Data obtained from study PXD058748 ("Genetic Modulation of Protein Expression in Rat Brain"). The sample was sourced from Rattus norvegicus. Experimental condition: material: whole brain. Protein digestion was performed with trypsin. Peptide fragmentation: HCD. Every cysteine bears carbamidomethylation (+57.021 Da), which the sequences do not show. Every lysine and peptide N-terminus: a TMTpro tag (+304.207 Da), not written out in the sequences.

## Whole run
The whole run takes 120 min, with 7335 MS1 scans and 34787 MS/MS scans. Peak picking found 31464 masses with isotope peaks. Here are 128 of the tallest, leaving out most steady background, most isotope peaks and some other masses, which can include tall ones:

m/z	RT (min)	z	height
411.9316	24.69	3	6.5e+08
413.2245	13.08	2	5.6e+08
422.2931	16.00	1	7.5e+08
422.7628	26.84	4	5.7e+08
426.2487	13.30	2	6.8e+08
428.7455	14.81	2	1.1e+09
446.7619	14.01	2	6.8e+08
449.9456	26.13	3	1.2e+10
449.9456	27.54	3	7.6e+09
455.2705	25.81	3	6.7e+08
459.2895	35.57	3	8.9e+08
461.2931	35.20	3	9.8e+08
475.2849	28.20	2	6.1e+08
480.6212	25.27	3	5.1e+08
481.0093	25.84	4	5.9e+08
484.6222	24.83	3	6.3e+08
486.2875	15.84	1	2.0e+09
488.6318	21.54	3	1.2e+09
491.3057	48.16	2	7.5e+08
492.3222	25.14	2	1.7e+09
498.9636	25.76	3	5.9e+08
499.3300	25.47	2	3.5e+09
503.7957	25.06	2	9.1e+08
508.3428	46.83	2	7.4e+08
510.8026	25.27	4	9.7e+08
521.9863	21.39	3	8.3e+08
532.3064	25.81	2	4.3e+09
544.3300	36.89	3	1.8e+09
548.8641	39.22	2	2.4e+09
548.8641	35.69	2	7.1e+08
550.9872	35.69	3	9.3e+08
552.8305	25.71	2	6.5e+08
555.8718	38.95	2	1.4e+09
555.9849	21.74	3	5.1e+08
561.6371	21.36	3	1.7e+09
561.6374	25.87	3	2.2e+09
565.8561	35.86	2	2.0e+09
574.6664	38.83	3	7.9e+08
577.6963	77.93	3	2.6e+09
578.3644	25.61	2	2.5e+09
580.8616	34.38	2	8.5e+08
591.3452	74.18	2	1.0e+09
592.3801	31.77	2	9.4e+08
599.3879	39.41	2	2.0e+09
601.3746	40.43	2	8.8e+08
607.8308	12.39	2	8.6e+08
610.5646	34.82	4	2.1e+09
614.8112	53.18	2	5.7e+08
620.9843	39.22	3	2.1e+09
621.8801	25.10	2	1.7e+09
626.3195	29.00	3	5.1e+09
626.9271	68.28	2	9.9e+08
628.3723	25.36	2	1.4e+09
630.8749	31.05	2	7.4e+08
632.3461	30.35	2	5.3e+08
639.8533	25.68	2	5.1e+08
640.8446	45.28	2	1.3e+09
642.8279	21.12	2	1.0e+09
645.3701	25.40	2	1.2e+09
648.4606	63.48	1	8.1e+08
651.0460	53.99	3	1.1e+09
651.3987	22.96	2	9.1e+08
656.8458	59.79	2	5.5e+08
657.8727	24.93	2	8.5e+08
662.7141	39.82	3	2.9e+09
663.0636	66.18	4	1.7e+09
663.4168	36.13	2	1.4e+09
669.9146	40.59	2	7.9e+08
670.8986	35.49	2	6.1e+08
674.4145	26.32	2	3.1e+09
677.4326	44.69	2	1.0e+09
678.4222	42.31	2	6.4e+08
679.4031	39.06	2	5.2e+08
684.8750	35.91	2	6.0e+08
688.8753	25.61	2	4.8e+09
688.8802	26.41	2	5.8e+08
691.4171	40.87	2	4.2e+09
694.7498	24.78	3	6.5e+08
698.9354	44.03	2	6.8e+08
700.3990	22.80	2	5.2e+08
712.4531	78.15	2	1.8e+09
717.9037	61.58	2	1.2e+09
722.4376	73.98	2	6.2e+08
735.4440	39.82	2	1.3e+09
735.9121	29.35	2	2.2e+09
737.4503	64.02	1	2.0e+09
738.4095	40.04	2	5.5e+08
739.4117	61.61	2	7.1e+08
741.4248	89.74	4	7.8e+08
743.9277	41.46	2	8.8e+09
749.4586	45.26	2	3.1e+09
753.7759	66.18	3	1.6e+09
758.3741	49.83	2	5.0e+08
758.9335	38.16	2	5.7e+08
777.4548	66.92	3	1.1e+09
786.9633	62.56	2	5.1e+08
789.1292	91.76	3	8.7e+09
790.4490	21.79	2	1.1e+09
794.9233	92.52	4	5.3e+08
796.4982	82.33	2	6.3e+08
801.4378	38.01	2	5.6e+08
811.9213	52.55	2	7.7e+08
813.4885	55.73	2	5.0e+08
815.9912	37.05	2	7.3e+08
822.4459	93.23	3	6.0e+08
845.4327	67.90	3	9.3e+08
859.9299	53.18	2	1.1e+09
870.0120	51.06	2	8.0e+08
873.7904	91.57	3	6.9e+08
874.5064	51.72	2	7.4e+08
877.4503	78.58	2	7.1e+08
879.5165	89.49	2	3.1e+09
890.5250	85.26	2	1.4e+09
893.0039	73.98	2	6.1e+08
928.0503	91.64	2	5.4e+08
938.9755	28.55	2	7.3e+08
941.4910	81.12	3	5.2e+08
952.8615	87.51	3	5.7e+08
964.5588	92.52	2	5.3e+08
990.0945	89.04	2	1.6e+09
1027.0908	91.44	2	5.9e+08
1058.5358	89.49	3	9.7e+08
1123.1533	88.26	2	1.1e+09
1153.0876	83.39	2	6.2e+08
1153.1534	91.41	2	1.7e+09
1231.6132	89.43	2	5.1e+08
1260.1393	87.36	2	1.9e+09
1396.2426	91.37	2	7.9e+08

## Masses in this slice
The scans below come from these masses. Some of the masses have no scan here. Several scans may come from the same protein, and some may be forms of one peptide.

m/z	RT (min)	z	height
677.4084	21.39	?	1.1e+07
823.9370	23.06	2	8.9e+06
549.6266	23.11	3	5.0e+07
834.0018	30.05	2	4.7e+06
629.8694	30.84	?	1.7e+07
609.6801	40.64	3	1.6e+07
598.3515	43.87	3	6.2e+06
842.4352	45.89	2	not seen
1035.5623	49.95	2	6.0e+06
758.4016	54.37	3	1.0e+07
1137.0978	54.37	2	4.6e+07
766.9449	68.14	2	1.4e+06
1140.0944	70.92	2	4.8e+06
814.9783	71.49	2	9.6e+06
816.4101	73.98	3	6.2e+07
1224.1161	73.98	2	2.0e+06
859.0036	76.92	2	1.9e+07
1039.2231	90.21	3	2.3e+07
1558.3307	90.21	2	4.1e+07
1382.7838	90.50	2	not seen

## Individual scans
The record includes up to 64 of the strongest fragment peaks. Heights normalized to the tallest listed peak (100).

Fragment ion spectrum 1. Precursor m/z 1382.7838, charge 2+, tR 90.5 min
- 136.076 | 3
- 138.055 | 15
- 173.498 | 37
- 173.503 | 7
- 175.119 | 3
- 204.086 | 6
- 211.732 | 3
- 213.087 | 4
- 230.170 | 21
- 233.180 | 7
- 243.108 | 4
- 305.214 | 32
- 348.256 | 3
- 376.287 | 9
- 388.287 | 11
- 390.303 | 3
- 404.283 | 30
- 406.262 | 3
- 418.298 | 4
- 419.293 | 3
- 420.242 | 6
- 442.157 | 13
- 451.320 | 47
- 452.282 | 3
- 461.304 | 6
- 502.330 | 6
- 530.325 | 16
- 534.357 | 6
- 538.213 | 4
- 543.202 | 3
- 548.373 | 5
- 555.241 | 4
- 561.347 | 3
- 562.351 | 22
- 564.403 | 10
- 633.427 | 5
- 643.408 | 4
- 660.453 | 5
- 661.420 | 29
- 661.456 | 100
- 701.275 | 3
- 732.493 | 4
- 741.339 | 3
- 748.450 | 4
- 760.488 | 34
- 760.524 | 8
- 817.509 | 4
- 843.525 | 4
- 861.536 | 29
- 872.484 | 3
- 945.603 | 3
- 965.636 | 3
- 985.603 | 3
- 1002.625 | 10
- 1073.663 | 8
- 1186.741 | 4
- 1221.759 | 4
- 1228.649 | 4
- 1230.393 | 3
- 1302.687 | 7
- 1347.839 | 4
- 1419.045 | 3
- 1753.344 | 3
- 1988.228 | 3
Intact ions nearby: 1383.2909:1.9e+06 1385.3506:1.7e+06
Peptide: VGTVVTPDNDIYIAGGQVPLK
P(correct): 0.99
Next best: n/a
Source protein: Kelch repeat and BTB (POZ) domain containing 2 (Predicted), isoform CRA_a (Kbtbd2, A6K117)
Marked peaks: immonium Y = 136.076 | int PD = 213.087 | int GGQ = 243.108 | cleaved tag = 305.214 | a1 = 376.287 | b1 = 404.283 | int PDND = 442.157 | y1 = 451.320 | b2 = 461.304 | a3 = 534.357 | int PDNDI = 555.241 | b3 = 562.351 | y2 = 564.403 | a4 = 633.427 | b4-H2O = 643.408 | b4 = 661.420 | y3 = 661.456 | a5 = 732.493 | b5 = 760.488 | y4 = 760.524 | b6-H2O = 843.525 | b6 = 861.536 | y6 = 945.603 | y7-NH3 = 985.603 | y7 = 1002.625 | y8 = 1073.663 | y9 = 1186.741 | b10 = 1302.687

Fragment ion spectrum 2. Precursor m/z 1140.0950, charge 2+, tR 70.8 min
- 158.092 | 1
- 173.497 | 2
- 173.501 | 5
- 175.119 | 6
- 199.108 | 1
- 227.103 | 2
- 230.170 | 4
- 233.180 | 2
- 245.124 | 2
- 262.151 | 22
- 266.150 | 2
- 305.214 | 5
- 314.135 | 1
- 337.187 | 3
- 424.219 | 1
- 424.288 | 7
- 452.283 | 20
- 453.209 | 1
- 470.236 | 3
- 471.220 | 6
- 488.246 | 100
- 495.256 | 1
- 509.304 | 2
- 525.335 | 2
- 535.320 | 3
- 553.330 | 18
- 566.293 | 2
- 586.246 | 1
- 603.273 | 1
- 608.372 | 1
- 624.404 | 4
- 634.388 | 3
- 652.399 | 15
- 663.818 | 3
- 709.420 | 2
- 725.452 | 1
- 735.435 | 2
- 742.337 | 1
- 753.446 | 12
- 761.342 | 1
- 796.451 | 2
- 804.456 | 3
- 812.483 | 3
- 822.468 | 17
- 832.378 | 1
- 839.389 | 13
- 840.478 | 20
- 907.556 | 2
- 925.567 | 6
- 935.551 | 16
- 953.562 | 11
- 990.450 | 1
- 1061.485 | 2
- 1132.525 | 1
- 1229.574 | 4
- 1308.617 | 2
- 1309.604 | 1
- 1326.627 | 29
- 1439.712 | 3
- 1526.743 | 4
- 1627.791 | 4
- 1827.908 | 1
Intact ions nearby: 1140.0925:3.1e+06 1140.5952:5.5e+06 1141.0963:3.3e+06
Peptide: FTVTSLPPAASAASADPESR
P(correct): 0.99
Next best: n/a
Source protein: Solute carrier family 12 member 5 (Slc12a5, Q63633)
Marked peaks: y1-NH3 = 158.092 | y1 = 175.119 | int PE-CO = 199.108 | int PE = 227.103 | y2-NH3 = 245.124 | y2 = 262.151 | int PPA = 266.150 | cleaved tag = 305.214 | int PES = 314.135 | int PPAA = 337.187 | int PPAAS = 424.219 | a1 = 424.288 | b1 = 452.283 | y4-H2O = 470.236 | y4-NH3 = 471.220 | y4 = 488.246 | int PPAASA = 495.256 | a2 = 525.335 | b2-H2O = 535.320 | b2 = 553.330 | y5-NH3 = 586.246 | y5 = 603.273 | a3 = 624.404 | b3-H2O = 634.388 | b3 = 652.399 | y14(2+) = 663.818 | a4 = 725.452 | b4-H2O = 735.435 | b4 = 753.446 | y7 = 761.342 | a5 = 812.483 | b5-H2O = 822.468 | y8 = 832.378 | b5 = 840.478 | a6 = 925.567 | b6-H2O = 935.551 | b6 = 953.562 | y10 = 990.450 | y11 = 1061.485 | y12 = 1132.525 | y13 = 1229.574 | y14-H2O = 1308.617 | y14-NH3 = 1309.604 | y14 = 1326.627 | y15 = 1439.712 | y16 = 1526.743 | y17 = 1627.791 | y19 = 1827.908

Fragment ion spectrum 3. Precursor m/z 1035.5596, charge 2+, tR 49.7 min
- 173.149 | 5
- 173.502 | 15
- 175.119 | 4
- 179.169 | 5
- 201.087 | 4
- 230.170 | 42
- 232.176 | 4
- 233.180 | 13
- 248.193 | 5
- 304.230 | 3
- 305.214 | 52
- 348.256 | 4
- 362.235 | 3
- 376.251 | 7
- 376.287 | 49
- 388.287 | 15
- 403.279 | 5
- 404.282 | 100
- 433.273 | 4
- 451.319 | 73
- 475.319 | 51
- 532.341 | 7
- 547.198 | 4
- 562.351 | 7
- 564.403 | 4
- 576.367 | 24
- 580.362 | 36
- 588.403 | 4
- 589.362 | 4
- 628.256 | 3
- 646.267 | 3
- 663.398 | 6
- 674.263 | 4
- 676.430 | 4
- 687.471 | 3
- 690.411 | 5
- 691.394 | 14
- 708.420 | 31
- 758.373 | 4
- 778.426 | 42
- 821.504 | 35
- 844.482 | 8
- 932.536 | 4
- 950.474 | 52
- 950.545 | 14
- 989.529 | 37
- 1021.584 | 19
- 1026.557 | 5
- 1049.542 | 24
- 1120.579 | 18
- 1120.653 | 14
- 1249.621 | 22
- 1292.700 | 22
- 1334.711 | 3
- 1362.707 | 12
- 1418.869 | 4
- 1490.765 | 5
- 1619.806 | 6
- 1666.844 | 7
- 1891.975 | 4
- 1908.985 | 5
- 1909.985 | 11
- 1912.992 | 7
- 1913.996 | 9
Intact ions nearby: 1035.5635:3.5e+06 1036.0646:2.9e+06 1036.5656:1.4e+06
Peptide: VATSDGDVAELQEK
P(correct): 0.99
Next best: n/a
Source protein: Myosin phosphatase Rho interacting protein (Mprip, A0A0G2JUR5)
Marked peaks: int AE = 201.087 | cleaved tag = 305.214 | a1 = 376.287 | b1 = 404.282 | y1 = 451.319 | b2 = 475.319 | y2-H2O = 562.351 | b3 = 576.367 | y2 = 580.362 | b4 = 663.398 | y3-H2O = 690.411 | y3-NH3 = 691.394 | y3 = 708.420 | b5 = 778.426 | y4 = 821.504 | y5-H2O = 932.536 | b7 = 950.474 | y5 = 950.545 | y6 = 1021.584 | parent-H2O(2+) = 1026.557 | b8 = 1049.542 | b9 = 1120.579 | y7 = 1120.653 | b10 = 1249.621 | y9 = 1292.700 | a11 = 1334.711 | b11 = 1362.707 | b12 = 1490.765 | b13 = 1619.806 | y13 = 1666.844

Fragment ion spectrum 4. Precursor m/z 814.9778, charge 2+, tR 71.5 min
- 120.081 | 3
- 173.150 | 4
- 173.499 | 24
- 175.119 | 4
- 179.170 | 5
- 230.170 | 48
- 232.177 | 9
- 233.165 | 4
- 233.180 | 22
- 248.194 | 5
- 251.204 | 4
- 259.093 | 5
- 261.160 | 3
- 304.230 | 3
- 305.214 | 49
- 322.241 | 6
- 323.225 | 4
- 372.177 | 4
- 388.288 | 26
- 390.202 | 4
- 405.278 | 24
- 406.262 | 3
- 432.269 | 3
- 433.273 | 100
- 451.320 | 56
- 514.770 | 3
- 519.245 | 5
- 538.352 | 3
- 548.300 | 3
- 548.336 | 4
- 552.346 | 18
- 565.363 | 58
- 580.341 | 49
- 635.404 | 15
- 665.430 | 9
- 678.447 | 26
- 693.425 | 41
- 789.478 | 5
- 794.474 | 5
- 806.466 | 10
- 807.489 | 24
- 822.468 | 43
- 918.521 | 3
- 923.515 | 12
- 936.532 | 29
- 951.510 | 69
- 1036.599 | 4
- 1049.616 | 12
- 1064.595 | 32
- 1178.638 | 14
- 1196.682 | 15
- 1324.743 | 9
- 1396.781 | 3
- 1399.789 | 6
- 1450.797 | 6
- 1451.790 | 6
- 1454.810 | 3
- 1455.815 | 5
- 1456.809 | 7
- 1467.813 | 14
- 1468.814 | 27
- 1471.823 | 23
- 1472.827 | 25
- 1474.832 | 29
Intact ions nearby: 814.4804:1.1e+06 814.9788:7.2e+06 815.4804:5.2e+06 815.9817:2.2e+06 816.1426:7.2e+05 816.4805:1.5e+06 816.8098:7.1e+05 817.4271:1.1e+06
Peptide: QFLEEINK
P(correct): 0.99
Next best: n/a
Source protein: Tyrosine-protein phosphatase non-receptor type 9 (Ptpn9, Q641Z2)
Marked peaks: immonium F = 120.081 | int FL-CO = 233.165 | int EE = 259.093 | int FL = 261.160 | cleaved tag = 305.214 | int LEE = 372.177 | int FLE = 390.202 | a1 = 405.278 | b1 = 433.273 | y1 = 451.320 | int FLEE = 519.245 | y2-NH3 = 548.336 | a2 = 552.346 | y2 = 565.363 | b2 = 580.341 | a3 = 665.430 | y3 = 678.447 | b3 = 693.425 | y4-H2O = 789.478 | a4 = 794.474 | parent-NH3(2+) = 806.466 | y4 = 807.489 | b4 = 822.468 | y5-H2O = 918.521 | a5 = 923.515 | y5 = 936.532 | b5 = 951.510 | a6 = 1036.599 | y6 = 1049.616 | b6 = 1064.595 | b7 = 1178.638 | y7 = 1196.682

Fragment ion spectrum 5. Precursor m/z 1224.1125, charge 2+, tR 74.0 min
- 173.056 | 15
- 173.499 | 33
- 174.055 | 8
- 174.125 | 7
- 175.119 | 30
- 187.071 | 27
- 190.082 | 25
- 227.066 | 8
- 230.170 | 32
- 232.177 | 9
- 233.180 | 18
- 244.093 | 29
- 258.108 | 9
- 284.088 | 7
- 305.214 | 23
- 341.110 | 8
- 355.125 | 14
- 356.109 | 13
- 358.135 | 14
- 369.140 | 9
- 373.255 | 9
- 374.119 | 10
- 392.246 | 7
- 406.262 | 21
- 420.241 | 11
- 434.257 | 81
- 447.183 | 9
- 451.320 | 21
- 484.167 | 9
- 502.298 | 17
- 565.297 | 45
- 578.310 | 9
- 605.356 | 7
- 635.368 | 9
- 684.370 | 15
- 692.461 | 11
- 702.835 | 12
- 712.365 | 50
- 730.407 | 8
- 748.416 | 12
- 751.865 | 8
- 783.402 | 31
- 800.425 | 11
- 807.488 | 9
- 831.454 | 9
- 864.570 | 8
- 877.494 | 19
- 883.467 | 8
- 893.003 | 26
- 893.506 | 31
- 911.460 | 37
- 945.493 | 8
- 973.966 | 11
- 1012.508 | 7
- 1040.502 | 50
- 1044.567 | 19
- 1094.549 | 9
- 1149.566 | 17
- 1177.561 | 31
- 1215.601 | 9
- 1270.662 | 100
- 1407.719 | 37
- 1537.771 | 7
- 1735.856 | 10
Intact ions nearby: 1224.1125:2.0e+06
Peptide: EMFAQEHPEVNSLEEVVR
P(correct): 0.99
Next best: n/a
Source protein: Malic enzyme (Me3, A0A0G2K4C6)
Marked peaks: y1 = 175.119 | int QE = 258.108 | cleaved tag = 305.214 | y3 = 373.255 | a1 = 406.262 | b1 = 434.257 | y4 = 502.298 | b2 = 565.297 | a3 = 684.370 | b3 = 712.365 | b10(2+) = 751.865 | b4 = 783.402 | y7 = 831.454 | a5 = 883.467 | b5 = 911.460 | y8 = 945.493 | a6 = 1012.508 | b6 = 1040.502 | y9 = 1044.567 | a7 = 1149.566 | b7 = 1177.561 | parent-NH3(2+) = 1215.601 | y11 = 1270.662 | y12 = 1407.719 | y15 = 1735.856

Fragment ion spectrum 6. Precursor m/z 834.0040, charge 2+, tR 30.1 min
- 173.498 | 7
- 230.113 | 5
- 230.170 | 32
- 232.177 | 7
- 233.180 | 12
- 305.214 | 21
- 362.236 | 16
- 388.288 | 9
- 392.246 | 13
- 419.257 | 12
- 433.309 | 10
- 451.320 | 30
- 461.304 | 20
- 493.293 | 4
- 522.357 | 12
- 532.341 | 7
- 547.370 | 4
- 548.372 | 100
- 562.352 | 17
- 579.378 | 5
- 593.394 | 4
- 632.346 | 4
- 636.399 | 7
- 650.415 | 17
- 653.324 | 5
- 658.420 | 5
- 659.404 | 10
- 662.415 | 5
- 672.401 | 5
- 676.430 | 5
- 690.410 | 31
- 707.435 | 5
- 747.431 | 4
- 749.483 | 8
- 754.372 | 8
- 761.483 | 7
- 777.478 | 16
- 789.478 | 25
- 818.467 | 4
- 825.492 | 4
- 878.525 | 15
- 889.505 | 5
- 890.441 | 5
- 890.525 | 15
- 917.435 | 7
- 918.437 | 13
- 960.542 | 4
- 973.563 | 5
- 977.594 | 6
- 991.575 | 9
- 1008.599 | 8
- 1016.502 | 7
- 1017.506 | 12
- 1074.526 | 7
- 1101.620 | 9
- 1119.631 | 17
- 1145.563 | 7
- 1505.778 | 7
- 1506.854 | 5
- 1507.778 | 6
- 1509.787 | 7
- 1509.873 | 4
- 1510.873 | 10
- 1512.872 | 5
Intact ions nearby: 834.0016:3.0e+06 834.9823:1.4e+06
Peptide: GVTQVTTQPK
P(correct): 0.99
Next best: n/a
Source protein: mRNA-capping enzyme (Rngtt, A6IIL7)
Marked peaks: int TQ = 230.113 | cleaved tag = 305.214 | b1 = 362.236 | a2 = 433.309 | y1 = 451.320 | b2 = 461.304 | y2 = 548.372 | b3 = 562.352 | y3-H2O = 658.420 | y3-NH3 = 659.404 | a4 = 662.415 | b4-H2O = 672.401 | y3 = 676.430 | b4 = 690.410 | a5 = 761.483 | y4 = 777.478 | b5 = 789.478 | parent-NH3(2+) = 825.492 | y5 = 878.525 | b6 = 890.525 | b7-H2O = 973.563 | y6 = 977.594 | b7 = 991.575 | b8-H2O = 1101.620 | b8 = 1119.631
Looks chimeric with: STCTYVGAAK (2+), giving b2 = 493.293 | y2 = 522.357 | y3 = 593.394 | y4 = 650.415 | b3 = 653.324 | y5 = 749.483 | b4 = 754.372 | b5 = 917.435 | b6 = 1016.502

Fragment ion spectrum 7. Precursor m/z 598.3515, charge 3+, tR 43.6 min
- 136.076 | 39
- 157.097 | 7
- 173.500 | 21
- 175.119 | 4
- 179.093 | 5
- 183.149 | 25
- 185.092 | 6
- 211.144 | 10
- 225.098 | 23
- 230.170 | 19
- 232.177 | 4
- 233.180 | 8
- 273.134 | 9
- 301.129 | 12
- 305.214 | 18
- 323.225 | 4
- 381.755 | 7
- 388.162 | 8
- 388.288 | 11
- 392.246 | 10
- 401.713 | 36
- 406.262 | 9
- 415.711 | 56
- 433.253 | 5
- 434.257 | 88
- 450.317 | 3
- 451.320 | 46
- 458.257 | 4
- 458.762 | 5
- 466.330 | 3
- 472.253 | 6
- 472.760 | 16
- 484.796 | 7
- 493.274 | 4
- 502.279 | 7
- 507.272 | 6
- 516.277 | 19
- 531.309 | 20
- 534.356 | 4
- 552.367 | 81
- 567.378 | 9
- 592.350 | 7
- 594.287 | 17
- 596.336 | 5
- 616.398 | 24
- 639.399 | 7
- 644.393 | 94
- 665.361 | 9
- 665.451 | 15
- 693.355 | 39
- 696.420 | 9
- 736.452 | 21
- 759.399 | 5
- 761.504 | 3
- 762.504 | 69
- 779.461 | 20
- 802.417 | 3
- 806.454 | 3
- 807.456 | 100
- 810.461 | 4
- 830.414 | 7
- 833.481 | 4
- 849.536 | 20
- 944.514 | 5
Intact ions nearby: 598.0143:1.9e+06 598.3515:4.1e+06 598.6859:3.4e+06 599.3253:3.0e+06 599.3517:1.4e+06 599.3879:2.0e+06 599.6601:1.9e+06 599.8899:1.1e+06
Peptide: EPIYHSPITK
P(correct): 0.99
Next best: n/a
Source protein: Oligophrenin-1 (Ophn1, P0CAX5)
Marked peaks: immonium Y = 136.076 | int SP-CO = 157.097 | int PI-CO = 183.149 | int SP = 185.092 | int PI = 211.144 | int HS = 225.098 | int YH-CO = 273.134 | int YH = 301.129 | cleaved tag = 305.214 | y4(2+) = 381.755 | int YHS = 388.162 | a1 = 406.262 | b1 = 434.257 | y1 = 451.320 | b5(2+) = 472.760 | y6-H2O(2+) = 484.796 | b6-H2O(2+) = 507.272 | b6(2+) = 516.277 | b2 = 531.309 | y2-H2O = 534.356 | y2 = 552.367 | parent-H2O(3+) = 592.350 | a3 = 616.398 | b3 = 644.393 | y3 = 665.451 | y4 = 762.504 | a4 = 779.461 | b4 = 807.456 | y5 = 849.536 | b5 = 944.514

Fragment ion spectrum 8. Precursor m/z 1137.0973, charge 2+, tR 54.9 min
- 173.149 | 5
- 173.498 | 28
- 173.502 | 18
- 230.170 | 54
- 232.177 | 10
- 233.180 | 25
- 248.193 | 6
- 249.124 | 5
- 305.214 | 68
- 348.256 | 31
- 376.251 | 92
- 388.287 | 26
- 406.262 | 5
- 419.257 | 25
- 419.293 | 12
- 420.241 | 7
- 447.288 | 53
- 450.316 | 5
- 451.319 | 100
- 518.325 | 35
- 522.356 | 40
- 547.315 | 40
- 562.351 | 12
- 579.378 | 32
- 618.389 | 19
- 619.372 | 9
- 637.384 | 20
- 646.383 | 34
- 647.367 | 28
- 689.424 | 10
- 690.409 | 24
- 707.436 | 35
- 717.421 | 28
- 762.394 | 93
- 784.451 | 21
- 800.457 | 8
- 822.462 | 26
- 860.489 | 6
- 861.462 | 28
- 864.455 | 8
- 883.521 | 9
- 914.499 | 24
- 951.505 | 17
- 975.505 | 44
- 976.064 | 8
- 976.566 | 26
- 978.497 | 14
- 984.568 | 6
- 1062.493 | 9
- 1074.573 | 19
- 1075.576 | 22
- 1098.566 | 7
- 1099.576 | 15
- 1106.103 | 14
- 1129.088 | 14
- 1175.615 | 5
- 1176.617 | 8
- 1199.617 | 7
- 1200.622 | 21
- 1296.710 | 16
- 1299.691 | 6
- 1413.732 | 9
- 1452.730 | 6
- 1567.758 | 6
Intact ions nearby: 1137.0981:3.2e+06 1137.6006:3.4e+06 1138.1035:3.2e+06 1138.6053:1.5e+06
Peptide: AAAEDVNVTFEDQQK
P(correct): 0.99
Next best: n/a
Source protein: Prefoldin subunit 4 (Pfdn4, M0R5N4)
Marked peaks: int TF = 249.124 | cleaved tag = 305.214 | a1 = 348.256 | b1 = 376.251 | a2 = 419.293 | b2 = 447.288 | y1 = 451.319 | b3 = 518.325 | y2-NH3 = 562.351 | y2 = 579.378 | a4 = 619.372 | b4 = 647.367 | y3-H2O = 689.424 | y3-NH3 = 690.409 | y3 = 707.436 | b5 = 762.394 | y4 = 822.462 | b6 = 861.462 | y5 = 951.505 | b7 = 975.505 | b8 = 1074.573 | b8 13C = 1075.576 | y6 = 1098.566 | b9 = 1175.615 | y7 = 1199.617

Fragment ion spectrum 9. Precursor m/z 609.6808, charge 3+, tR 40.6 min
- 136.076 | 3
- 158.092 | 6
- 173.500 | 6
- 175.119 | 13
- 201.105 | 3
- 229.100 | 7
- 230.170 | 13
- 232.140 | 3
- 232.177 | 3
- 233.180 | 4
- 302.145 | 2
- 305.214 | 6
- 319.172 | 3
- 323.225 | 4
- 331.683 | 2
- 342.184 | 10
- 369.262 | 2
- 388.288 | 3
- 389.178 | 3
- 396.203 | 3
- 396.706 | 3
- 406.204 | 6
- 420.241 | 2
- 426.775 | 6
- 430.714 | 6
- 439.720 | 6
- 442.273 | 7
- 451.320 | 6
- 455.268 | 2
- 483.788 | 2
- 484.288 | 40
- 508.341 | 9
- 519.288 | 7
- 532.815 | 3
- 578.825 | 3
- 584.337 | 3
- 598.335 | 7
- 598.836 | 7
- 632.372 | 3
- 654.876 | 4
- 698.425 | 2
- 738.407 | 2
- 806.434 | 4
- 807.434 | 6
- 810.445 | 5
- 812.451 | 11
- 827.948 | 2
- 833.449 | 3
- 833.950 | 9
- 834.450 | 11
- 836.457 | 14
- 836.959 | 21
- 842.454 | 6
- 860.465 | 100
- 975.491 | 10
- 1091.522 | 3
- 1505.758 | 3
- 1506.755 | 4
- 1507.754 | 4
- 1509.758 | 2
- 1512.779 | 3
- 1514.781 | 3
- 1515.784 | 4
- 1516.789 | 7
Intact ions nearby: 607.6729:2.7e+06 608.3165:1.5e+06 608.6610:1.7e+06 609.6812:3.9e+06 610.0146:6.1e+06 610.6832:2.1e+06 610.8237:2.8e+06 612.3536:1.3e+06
Peptide: KDDPMLLSSGR
P(correct): 0.99
Next best: n/a
Source protein: Protein-L-isoaspartate(D-aspartate) O-methyltransferase (Pcmt1, P22062)
Marked peaks: y1-NH3 = 158.092 | y1 = 175.119 | int PM-CO = 201.105 | int PM = 229.100 | y2 = 232.140 | y3-NH3 = 302.145 | cleaved tag = 305.214 | y3 = 319.172 | int PML = 342.184 | b1(2+) = 369.262 | y4-NH3 = 389.178 | y4 = 406.204 | b2(2+) = 426.775 | int PMLL = 455.268 | b3(2+) = 484.288 | y5 = 519.288 | b4(2+) = 532.815 | b5(2+) = 598.335 | b5(2+) 13C = 598.836 | y6 = 632.372 | b6(2+) = 654.876 | y8-H2O = 842.454 | y8 = 860.465 | y9 = 975.491

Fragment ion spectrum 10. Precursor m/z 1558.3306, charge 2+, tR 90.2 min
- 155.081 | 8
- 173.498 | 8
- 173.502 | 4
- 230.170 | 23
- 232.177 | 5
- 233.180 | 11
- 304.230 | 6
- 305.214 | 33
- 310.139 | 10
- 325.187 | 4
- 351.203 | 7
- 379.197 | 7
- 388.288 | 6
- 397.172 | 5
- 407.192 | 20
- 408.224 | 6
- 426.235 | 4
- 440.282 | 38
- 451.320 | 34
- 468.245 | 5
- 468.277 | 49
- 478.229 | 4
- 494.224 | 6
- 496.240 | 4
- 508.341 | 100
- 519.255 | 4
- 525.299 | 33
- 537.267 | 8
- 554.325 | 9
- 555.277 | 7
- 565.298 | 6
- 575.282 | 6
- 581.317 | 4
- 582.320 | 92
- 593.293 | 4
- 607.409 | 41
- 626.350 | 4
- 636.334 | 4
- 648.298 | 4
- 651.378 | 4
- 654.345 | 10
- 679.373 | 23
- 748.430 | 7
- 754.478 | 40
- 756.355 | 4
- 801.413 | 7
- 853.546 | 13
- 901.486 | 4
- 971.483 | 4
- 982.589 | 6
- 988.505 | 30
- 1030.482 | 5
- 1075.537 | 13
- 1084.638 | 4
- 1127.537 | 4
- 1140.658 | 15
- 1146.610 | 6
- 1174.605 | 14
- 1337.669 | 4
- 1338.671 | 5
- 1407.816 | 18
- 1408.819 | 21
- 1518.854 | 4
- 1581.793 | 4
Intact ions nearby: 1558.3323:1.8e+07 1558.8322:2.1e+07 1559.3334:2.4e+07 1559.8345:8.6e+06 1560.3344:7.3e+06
Peptide: YGGPPPDSVYSGVQPGIGTEVFVGK
P(correct): 0.99
Next best: n/a
Source protein: Heterogeneous nuclear ribonucleoprotein Q (Hnrnpr, Q566E4)
Marked peaks: int GP = 155.081 | cleaved tag = 305.214 | int PPD = 310.139 | int VQP = 325.187 | int PPDS = 397.172 | int PPPD = 407.192 | int PGIGT = 426.235 | a1 = 440.282 | y1 = 451.320 | b1 = 468.277 | int PPPDS = 494.224 | int PPDSV = 496.240 | y2 = 508.341 | b2 = 525.299 | a3 = 554.325 | int PGIGTE = 555.277 | b3 = 582.320 | int PPPDSV = 593.293 | y3 = 607.409 | a4 = 651.378 | b4 = 679.373 | y4 = 754.478 | y5 = 853.546 | y6 = 982.589 | b7 = 988.505 | b8 = 1075.537 | y8 = 1140.658 | a9 = 1146.610 | b9 = 1174.605 | b10 = 1337.669 | b10 13C = 1338.671 | y11 = 1407.816 | y11 13C = 1408.819 | y12-NH3 = 1518.854

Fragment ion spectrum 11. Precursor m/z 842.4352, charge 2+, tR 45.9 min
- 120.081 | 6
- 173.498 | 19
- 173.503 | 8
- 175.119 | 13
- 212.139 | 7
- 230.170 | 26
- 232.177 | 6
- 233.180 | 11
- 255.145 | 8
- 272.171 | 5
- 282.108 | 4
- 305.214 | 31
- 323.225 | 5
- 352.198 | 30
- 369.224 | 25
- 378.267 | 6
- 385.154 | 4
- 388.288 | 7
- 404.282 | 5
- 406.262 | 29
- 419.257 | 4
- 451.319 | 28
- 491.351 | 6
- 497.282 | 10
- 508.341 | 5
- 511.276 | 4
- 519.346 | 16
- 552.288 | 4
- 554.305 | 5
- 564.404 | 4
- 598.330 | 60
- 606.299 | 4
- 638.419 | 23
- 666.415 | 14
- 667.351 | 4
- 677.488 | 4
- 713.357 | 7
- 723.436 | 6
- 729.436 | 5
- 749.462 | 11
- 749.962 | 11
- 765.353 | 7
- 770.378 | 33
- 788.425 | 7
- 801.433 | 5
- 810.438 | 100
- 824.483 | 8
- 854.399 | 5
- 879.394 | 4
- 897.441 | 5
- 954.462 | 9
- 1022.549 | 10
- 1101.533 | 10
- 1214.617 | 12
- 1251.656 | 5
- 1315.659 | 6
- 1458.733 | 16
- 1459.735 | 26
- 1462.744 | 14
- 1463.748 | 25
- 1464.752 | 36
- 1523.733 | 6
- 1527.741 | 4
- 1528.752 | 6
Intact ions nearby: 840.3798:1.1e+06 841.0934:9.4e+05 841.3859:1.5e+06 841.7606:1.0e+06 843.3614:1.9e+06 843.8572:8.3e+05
Peptide: TLFGTM[+15.9949]DTQPPR
P(correct): 0.99
Next best: n/a
Source protein: Solute carrier family 35 member G2 (Slc35g2, Q5M7A3)
Marked peaks: immonium F = 120.081 | y1 = 175.119 | y2-NH3 = 255.145 | y2 = 272.171 | cleaved tag = 305.214 | y3-NH3 = 352.198 | y3 = 369.224 | a1 = 378.267 | b1 = 406.262 | a2 = 491.351 | y4 = 497.282 | b2 = 519.346 | y5 = 598.330 | a3 = 638.419 | b3 = 666.415 | y6 = 713.357 | b4 = 723.436 | parent-CH4SO(2+) = 810.438 | b5 = 824.483 | y8-CH4SO = 897.441 | y9-CH4SO = 954.462 | b7-CH4SO = 1022.549 | y10-CH4SO = 1101.533 | y11-CH4SO = 1214.617 | b9-CH4SO = 1251.656 | b9 = 1315.659

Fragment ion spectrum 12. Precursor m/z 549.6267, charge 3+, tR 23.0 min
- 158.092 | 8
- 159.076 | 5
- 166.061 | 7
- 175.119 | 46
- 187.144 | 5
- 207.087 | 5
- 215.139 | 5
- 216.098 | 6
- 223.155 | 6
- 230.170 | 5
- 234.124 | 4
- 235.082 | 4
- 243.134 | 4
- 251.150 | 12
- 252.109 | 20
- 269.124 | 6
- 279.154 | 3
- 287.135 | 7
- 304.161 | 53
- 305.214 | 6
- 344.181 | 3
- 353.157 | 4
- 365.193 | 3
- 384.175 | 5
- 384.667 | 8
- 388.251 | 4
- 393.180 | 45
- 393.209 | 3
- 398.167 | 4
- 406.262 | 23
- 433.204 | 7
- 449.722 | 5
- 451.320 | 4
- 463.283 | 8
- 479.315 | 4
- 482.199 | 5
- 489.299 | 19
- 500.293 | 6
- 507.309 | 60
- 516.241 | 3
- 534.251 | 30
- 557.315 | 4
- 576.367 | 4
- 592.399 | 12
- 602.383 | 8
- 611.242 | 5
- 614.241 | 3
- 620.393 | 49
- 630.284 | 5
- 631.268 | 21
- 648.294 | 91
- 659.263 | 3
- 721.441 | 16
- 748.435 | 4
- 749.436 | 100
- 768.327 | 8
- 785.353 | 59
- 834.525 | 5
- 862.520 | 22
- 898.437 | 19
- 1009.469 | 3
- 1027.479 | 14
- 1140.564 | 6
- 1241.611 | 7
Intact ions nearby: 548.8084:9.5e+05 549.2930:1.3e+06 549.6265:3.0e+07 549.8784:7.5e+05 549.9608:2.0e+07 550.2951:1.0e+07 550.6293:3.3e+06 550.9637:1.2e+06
Peptide: TTLEIHNTEER
P(correct): 0.99
Next best: n/a
Source protein: Tyrosine-protein phosphatase non-receptor type 9 (Ptpn9, Q641Z2)
Marked peaks: y1-NH3 = 158.092 | y1 = 175.119 | int TL-CO = 187.144 | int TL = 215.139 | int NT = 216.098 | int IH-CO = 223.155 | int LE = 243.134 | int IH = 251.150 | int HN = 252.109 | y2-NH3 = 287.135 | y2 = 304.161 | cleaved tag = 305.214 | int TLE = 344.181 | int HNT = 353.157 | int IHN = 365.193 | y6-H2O(2+) = 384.175 | y6-NH3(2+) = 384.667 | y6(2+) = 393.180 | b1 = 406.262 | y3 = 433.204 | y7(2+) = 449.722 | a2 = 479.315 | int HNTE = 482.199 | b2-H2O = 489.299 | b6(2+) = 500.293 | b2 = 507.309 | y4-H2O = 516.241 | y4 = 534.251 | b7(2+) = 557.315 | a3 = 592.399 | b3-H2O = 602.383 | b3 = 620.393 | y5-H2O = 630.284 | y5-NH3 = 631.268 | y5 = 648.294 | a4 = 721.441 | b4 = 749.436 | y6-NH3 = 768.327 | y6 = 785.353 | a5 = 834.525 | b5 = 862.520 | y7 = 898.437 | y8-H2O = 1009.469 | y8 = 1027.479 | y9 = 1140.564 | y10 = 1241.611

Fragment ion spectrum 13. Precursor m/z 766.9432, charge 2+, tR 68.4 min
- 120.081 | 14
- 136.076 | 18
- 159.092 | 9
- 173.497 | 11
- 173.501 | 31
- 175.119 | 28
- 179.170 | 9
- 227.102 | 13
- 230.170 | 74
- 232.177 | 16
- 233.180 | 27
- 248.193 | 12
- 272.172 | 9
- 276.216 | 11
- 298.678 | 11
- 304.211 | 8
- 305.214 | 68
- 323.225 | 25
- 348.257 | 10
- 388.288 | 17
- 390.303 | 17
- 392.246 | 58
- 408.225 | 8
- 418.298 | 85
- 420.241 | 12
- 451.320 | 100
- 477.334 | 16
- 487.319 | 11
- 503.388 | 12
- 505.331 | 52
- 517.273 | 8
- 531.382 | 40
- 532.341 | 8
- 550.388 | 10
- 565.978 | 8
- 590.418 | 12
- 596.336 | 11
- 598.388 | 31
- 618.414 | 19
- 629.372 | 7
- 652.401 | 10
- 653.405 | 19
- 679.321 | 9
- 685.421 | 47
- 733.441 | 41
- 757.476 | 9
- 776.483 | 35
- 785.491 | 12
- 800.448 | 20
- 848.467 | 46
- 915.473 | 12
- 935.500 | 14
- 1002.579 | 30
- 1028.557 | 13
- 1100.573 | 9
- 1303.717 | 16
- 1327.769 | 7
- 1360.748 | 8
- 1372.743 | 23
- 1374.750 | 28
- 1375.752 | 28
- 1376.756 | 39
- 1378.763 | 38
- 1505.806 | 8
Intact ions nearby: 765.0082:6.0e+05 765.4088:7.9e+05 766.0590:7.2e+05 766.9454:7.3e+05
Peptide: SILDDSFK
P(correct): 0.99
Next best: n/a
Source protein: Hephaestin (Heph, Q920H8)
Marked peaks: immonium F = 120.081 | cleaved tag = 305.214 | b1 = 392.246 | y1 = 451.320 | a2 = 477.334 | b2-H2O = 487.319 | b2 = 505.331 | a3 = 590.418 | y2 = 598.388 | b3 = 618.414 | y3 = 685.421 | b4 = 733.441 | y4 = 800.448 | b5 = 848.467 | y5 = 915.473 | b6 = 935.500 | y6 = 1028.557

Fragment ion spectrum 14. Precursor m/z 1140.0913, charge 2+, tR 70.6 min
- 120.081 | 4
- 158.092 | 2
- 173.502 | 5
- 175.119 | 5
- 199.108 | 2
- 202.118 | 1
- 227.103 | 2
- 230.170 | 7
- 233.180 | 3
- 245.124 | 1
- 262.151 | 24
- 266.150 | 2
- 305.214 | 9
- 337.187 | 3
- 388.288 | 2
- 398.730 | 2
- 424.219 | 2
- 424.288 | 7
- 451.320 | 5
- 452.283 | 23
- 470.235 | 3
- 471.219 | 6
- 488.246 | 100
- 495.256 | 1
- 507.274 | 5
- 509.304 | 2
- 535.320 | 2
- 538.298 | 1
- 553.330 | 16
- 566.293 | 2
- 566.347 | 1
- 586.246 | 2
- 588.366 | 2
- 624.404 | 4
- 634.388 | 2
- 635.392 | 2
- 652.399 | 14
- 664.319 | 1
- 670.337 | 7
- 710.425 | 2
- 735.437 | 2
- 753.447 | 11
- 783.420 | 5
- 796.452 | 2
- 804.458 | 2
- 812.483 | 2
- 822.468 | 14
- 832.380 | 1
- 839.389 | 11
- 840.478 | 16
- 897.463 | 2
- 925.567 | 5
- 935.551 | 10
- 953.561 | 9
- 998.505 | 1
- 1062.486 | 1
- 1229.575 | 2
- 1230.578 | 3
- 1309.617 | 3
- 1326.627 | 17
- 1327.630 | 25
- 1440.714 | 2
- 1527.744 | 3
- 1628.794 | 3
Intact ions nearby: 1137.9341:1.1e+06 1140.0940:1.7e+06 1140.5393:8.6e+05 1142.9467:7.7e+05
The same precursor as scan 2 and at about the same time. Shared peaks include that scan's b5, b6, y1, y2, y4, y8, y13 and y14.
Peptide: FTVTSLPPAASAASADPESR
P(correct): 0.99
Next best: n/a
Source protein: Solute carrier family 12 member 5 (Slc12a5, Q63633)
Marked peaks: immonium F = 120.081 | y1-NH3 = 158.092 | y1 = 175.119 | int PE-CO = 199.108 | int PE = 227.103 | y2-NH3 = 245.124 | y2 = 262.151 | int PPA = 266.150 | cleaved tag = 305.214 | int PPAA = 337.187 | int PPAAS = 424.219 | a1 = 424.288 | b1 = 452.283 | y4-H2O = 470.235 | y4-NH3 = 471.219 | y4 = 488.246 | int PPAASA = 495.256 | b2-H2O = 535.320 | b2 = 553.330 | y5-NH3 = 586.246 | a3 = 624.404 | b3-H2O = 634.388 | b3 = 652.399 | b4-H2O = 735.437 | b4 = 753.447 | a5 = 812.483 | b5-H2O = 822.468 | y8 = 832.380 | b5 = 840.478 | a6 = 925.567 | b6-H2O = 935.551 | b6 = 953.561 | y13 = 1229.575 | y13 13C = 1230.578 | y14 = 1326.627 | y14 13C = 1327.630

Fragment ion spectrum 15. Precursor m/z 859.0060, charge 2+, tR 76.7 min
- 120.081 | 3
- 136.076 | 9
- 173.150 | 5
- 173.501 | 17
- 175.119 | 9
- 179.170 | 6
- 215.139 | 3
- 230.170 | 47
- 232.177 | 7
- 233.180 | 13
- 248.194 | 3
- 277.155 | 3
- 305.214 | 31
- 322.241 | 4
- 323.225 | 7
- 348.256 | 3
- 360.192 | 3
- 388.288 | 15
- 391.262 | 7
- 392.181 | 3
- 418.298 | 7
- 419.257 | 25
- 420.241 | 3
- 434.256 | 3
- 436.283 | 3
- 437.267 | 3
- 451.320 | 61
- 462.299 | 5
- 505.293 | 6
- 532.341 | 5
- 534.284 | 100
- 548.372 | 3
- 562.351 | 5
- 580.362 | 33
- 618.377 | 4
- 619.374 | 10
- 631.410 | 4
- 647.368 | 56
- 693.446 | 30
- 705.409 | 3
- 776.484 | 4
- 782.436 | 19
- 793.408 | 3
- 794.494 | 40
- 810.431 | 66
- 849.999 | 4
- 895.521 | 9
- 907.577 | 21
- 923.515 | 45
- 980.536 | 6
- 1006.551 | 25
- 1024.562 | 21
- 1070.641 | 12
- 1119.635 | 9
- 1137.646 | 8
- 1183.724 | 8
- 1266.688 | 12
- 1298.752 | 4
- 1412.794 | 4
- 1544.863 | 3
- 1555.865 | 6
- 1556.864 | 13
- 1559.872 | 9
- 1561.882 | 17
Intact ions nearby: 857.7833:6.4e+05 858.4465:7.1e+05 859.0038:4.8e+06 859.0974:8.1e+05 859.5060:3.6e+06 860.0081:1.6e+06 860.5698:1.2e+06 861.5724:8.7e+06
Peptide: NDLYLTLEK
P(correct): 0.99
Next best: n/a
Source protein: Dedicator of cyto-kinesis 3 (Dock3, F1M4N6)
Marked peaks: immonium Y = 136.076 | int LT = 215.139 | int LY = 277.155 | cleaved tag = 305.214 | a1 = 391.262 | int DLY = 392.181 | b1 = 419.257 | y1 = 451.320 | b2 = 534.284 | y2-H2O = 562.351 | y2 = 580.362 | a3 = 619.374 | b3 = 647.368 | y3 = 693.446 | y4-H2O = 776.484 | a4 = 782.436 | b4-NH3 = 793.408 | y4 = 794.494 | b4 = 810.431 | parent-H2O(2+) = 849.999 | a5 = 895.521 | y5 = 907.577 | b5 = 923.515 | b6-H2O = 1006.551 | b6 = 1024.562 | y6 = 1070.641 | b7-H2O = 1119.635 | b7 = 1137.646 | y7 = 1183.724 | b8 = 1266.688 | y8 = 1298.752

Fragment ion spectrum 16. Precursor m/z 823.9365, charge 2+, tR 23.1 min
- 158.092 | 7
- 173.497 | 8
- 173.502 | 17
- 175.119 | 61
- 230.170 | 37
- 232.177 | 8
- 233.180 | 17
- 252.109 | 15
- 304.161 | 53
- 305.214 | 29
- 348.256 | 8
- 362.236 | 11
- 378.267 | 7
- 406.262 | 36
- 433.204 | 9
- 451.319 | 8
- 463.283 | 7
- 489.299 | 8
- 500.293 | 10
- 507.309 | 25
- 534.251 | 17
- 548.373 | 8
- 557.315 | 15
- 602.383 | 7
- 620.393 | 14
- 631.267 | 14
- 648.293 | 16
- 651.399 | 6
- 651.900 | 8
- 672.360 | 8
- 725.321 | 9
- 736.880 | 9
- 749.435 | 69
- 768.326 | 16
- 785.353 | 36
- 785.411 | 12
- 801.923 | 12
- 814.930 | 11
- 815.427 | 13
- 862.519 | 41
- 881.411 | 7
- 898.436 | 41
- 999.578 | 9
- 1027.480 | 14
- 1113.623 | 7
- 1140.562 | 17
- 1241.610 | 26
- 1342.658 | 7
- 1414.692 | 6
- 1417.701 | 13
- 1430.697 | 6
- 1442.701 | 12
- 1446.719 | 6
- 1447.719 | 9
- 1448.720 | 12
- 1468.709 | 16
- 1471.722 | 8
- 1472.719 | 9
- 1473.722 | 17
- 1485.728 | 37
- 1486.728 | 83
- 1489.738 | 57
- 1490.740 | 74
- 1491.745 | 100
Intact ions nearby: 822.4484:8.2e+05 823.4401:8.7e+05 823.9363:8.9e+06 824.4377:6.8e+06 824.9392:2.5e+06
The same neutral mass as scan 12, in a different charge state and at about the same time. Shared peaks include that scan's y3, y4, y5, y6, y7, y8, y9 and y10.
Peptide: TTLEIHNTEER
P(correct): 0.99
Next best: n/a
Source protein: Tyrosine-protein phosphatase non-receptor type 9 (Ptpn9, Q641Z2)
Marked peaks: y1-NH3 = 158.092 | y1 = 175.119 | int HN = 252.109 | y2 = 304.161 | cleaved tag = 305.214 | a1 = 378.267 | b1 = 406.262 | y3 = 433.204 | b2-H2O = 489.299 | b6(2+) = 500.293 | b2 = 507.309 | y4 = 534.251 | b7(2+) = 557.315 | b3-H2O = 602.383 | b3 = 620.393 | y5-NH3 = 631.267 | y5 = 648.293 | b9(2+) = 672.360 | b10(2+) = 736.880 | b4 = 749.435 | y6-NH3 = 768.326 | y6 = 785.353 | parent-H2O(2+) = 814.930 | parent-NH3(2+) = 815.427 | b5 = 862.519 | y7-NH3 = 881.411 | y7 = 898.436 | b6 = 999.578 | y8 = 1027.480 | b7 = 1113.623 | y9 = 1140.562 | y10 = 1241.610

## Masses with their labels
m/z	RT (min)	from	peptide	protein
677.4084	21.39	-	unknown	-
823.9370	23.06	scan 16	TTLEIHNTEER	Ptpn9
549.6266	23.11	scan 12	TTLEIHNTEER	Ptpn9
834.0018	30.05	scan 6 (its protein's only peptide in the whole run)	GVTQVTTQPK	Rngtt (rests on one peptide)
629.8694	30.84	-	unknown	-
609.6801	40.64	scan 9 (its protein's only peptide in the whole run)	KDDPMLLSSGR	Pcmt1 (rests on one peptide)
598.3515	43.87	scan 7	EPIYHSPITK	Ophn1
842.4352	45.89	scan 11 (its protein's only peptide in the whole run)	TLFGTM[+15.9949]DTQPPR	Slc35g2 (rests on one peptide)
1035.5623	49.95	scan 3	VATSDGDVAELQEK	Mprip
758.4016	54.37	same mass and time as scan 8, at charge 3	AAAEDVNVTFEDQQK	Pfdn4
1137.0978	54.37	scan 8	AAAEDVNVTFEDQQK	Pfdn4
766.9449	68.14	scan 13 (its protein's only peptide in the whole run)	SILDDSFK	Heph (rests on one peptide)
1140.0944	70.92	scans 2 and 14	FTVTSLPPAASAASADPESR	Slc12a5
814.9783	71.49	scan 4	QFLEEINK	Ptpn9
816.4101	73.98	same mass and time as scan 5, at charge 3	EMFAQEHPEVNSLEEVVR	Me3
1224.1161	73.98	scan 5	EMFAQEHPEVNSLEEVVR	Me3
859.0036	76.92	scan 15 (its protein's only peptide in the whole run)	NDLYLTLEK	Dock3 (rests on one peptide)
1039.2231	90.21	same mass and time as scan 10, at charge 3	YGGPPPDSVYSGVQPGIGTEVFVGK	Hnrnpr
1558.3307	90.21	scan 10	YGGPPPDSVYSGVQPGIGTEVFVGK	Hnrnpr
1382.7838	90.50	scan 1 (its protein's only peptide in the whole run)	VGTVVTPDNDIYIAGGQVPLK	Kbtbd2 (rests on one peptide)

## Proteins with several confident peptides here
- Scans 4, 12 and 16: 2 peptides of Tyrosine-protein phosphatase non-receptor type 9 (Ptpn9, Q641Z2). These scans cover residues 25-32 and 445-455 of its 593 residues.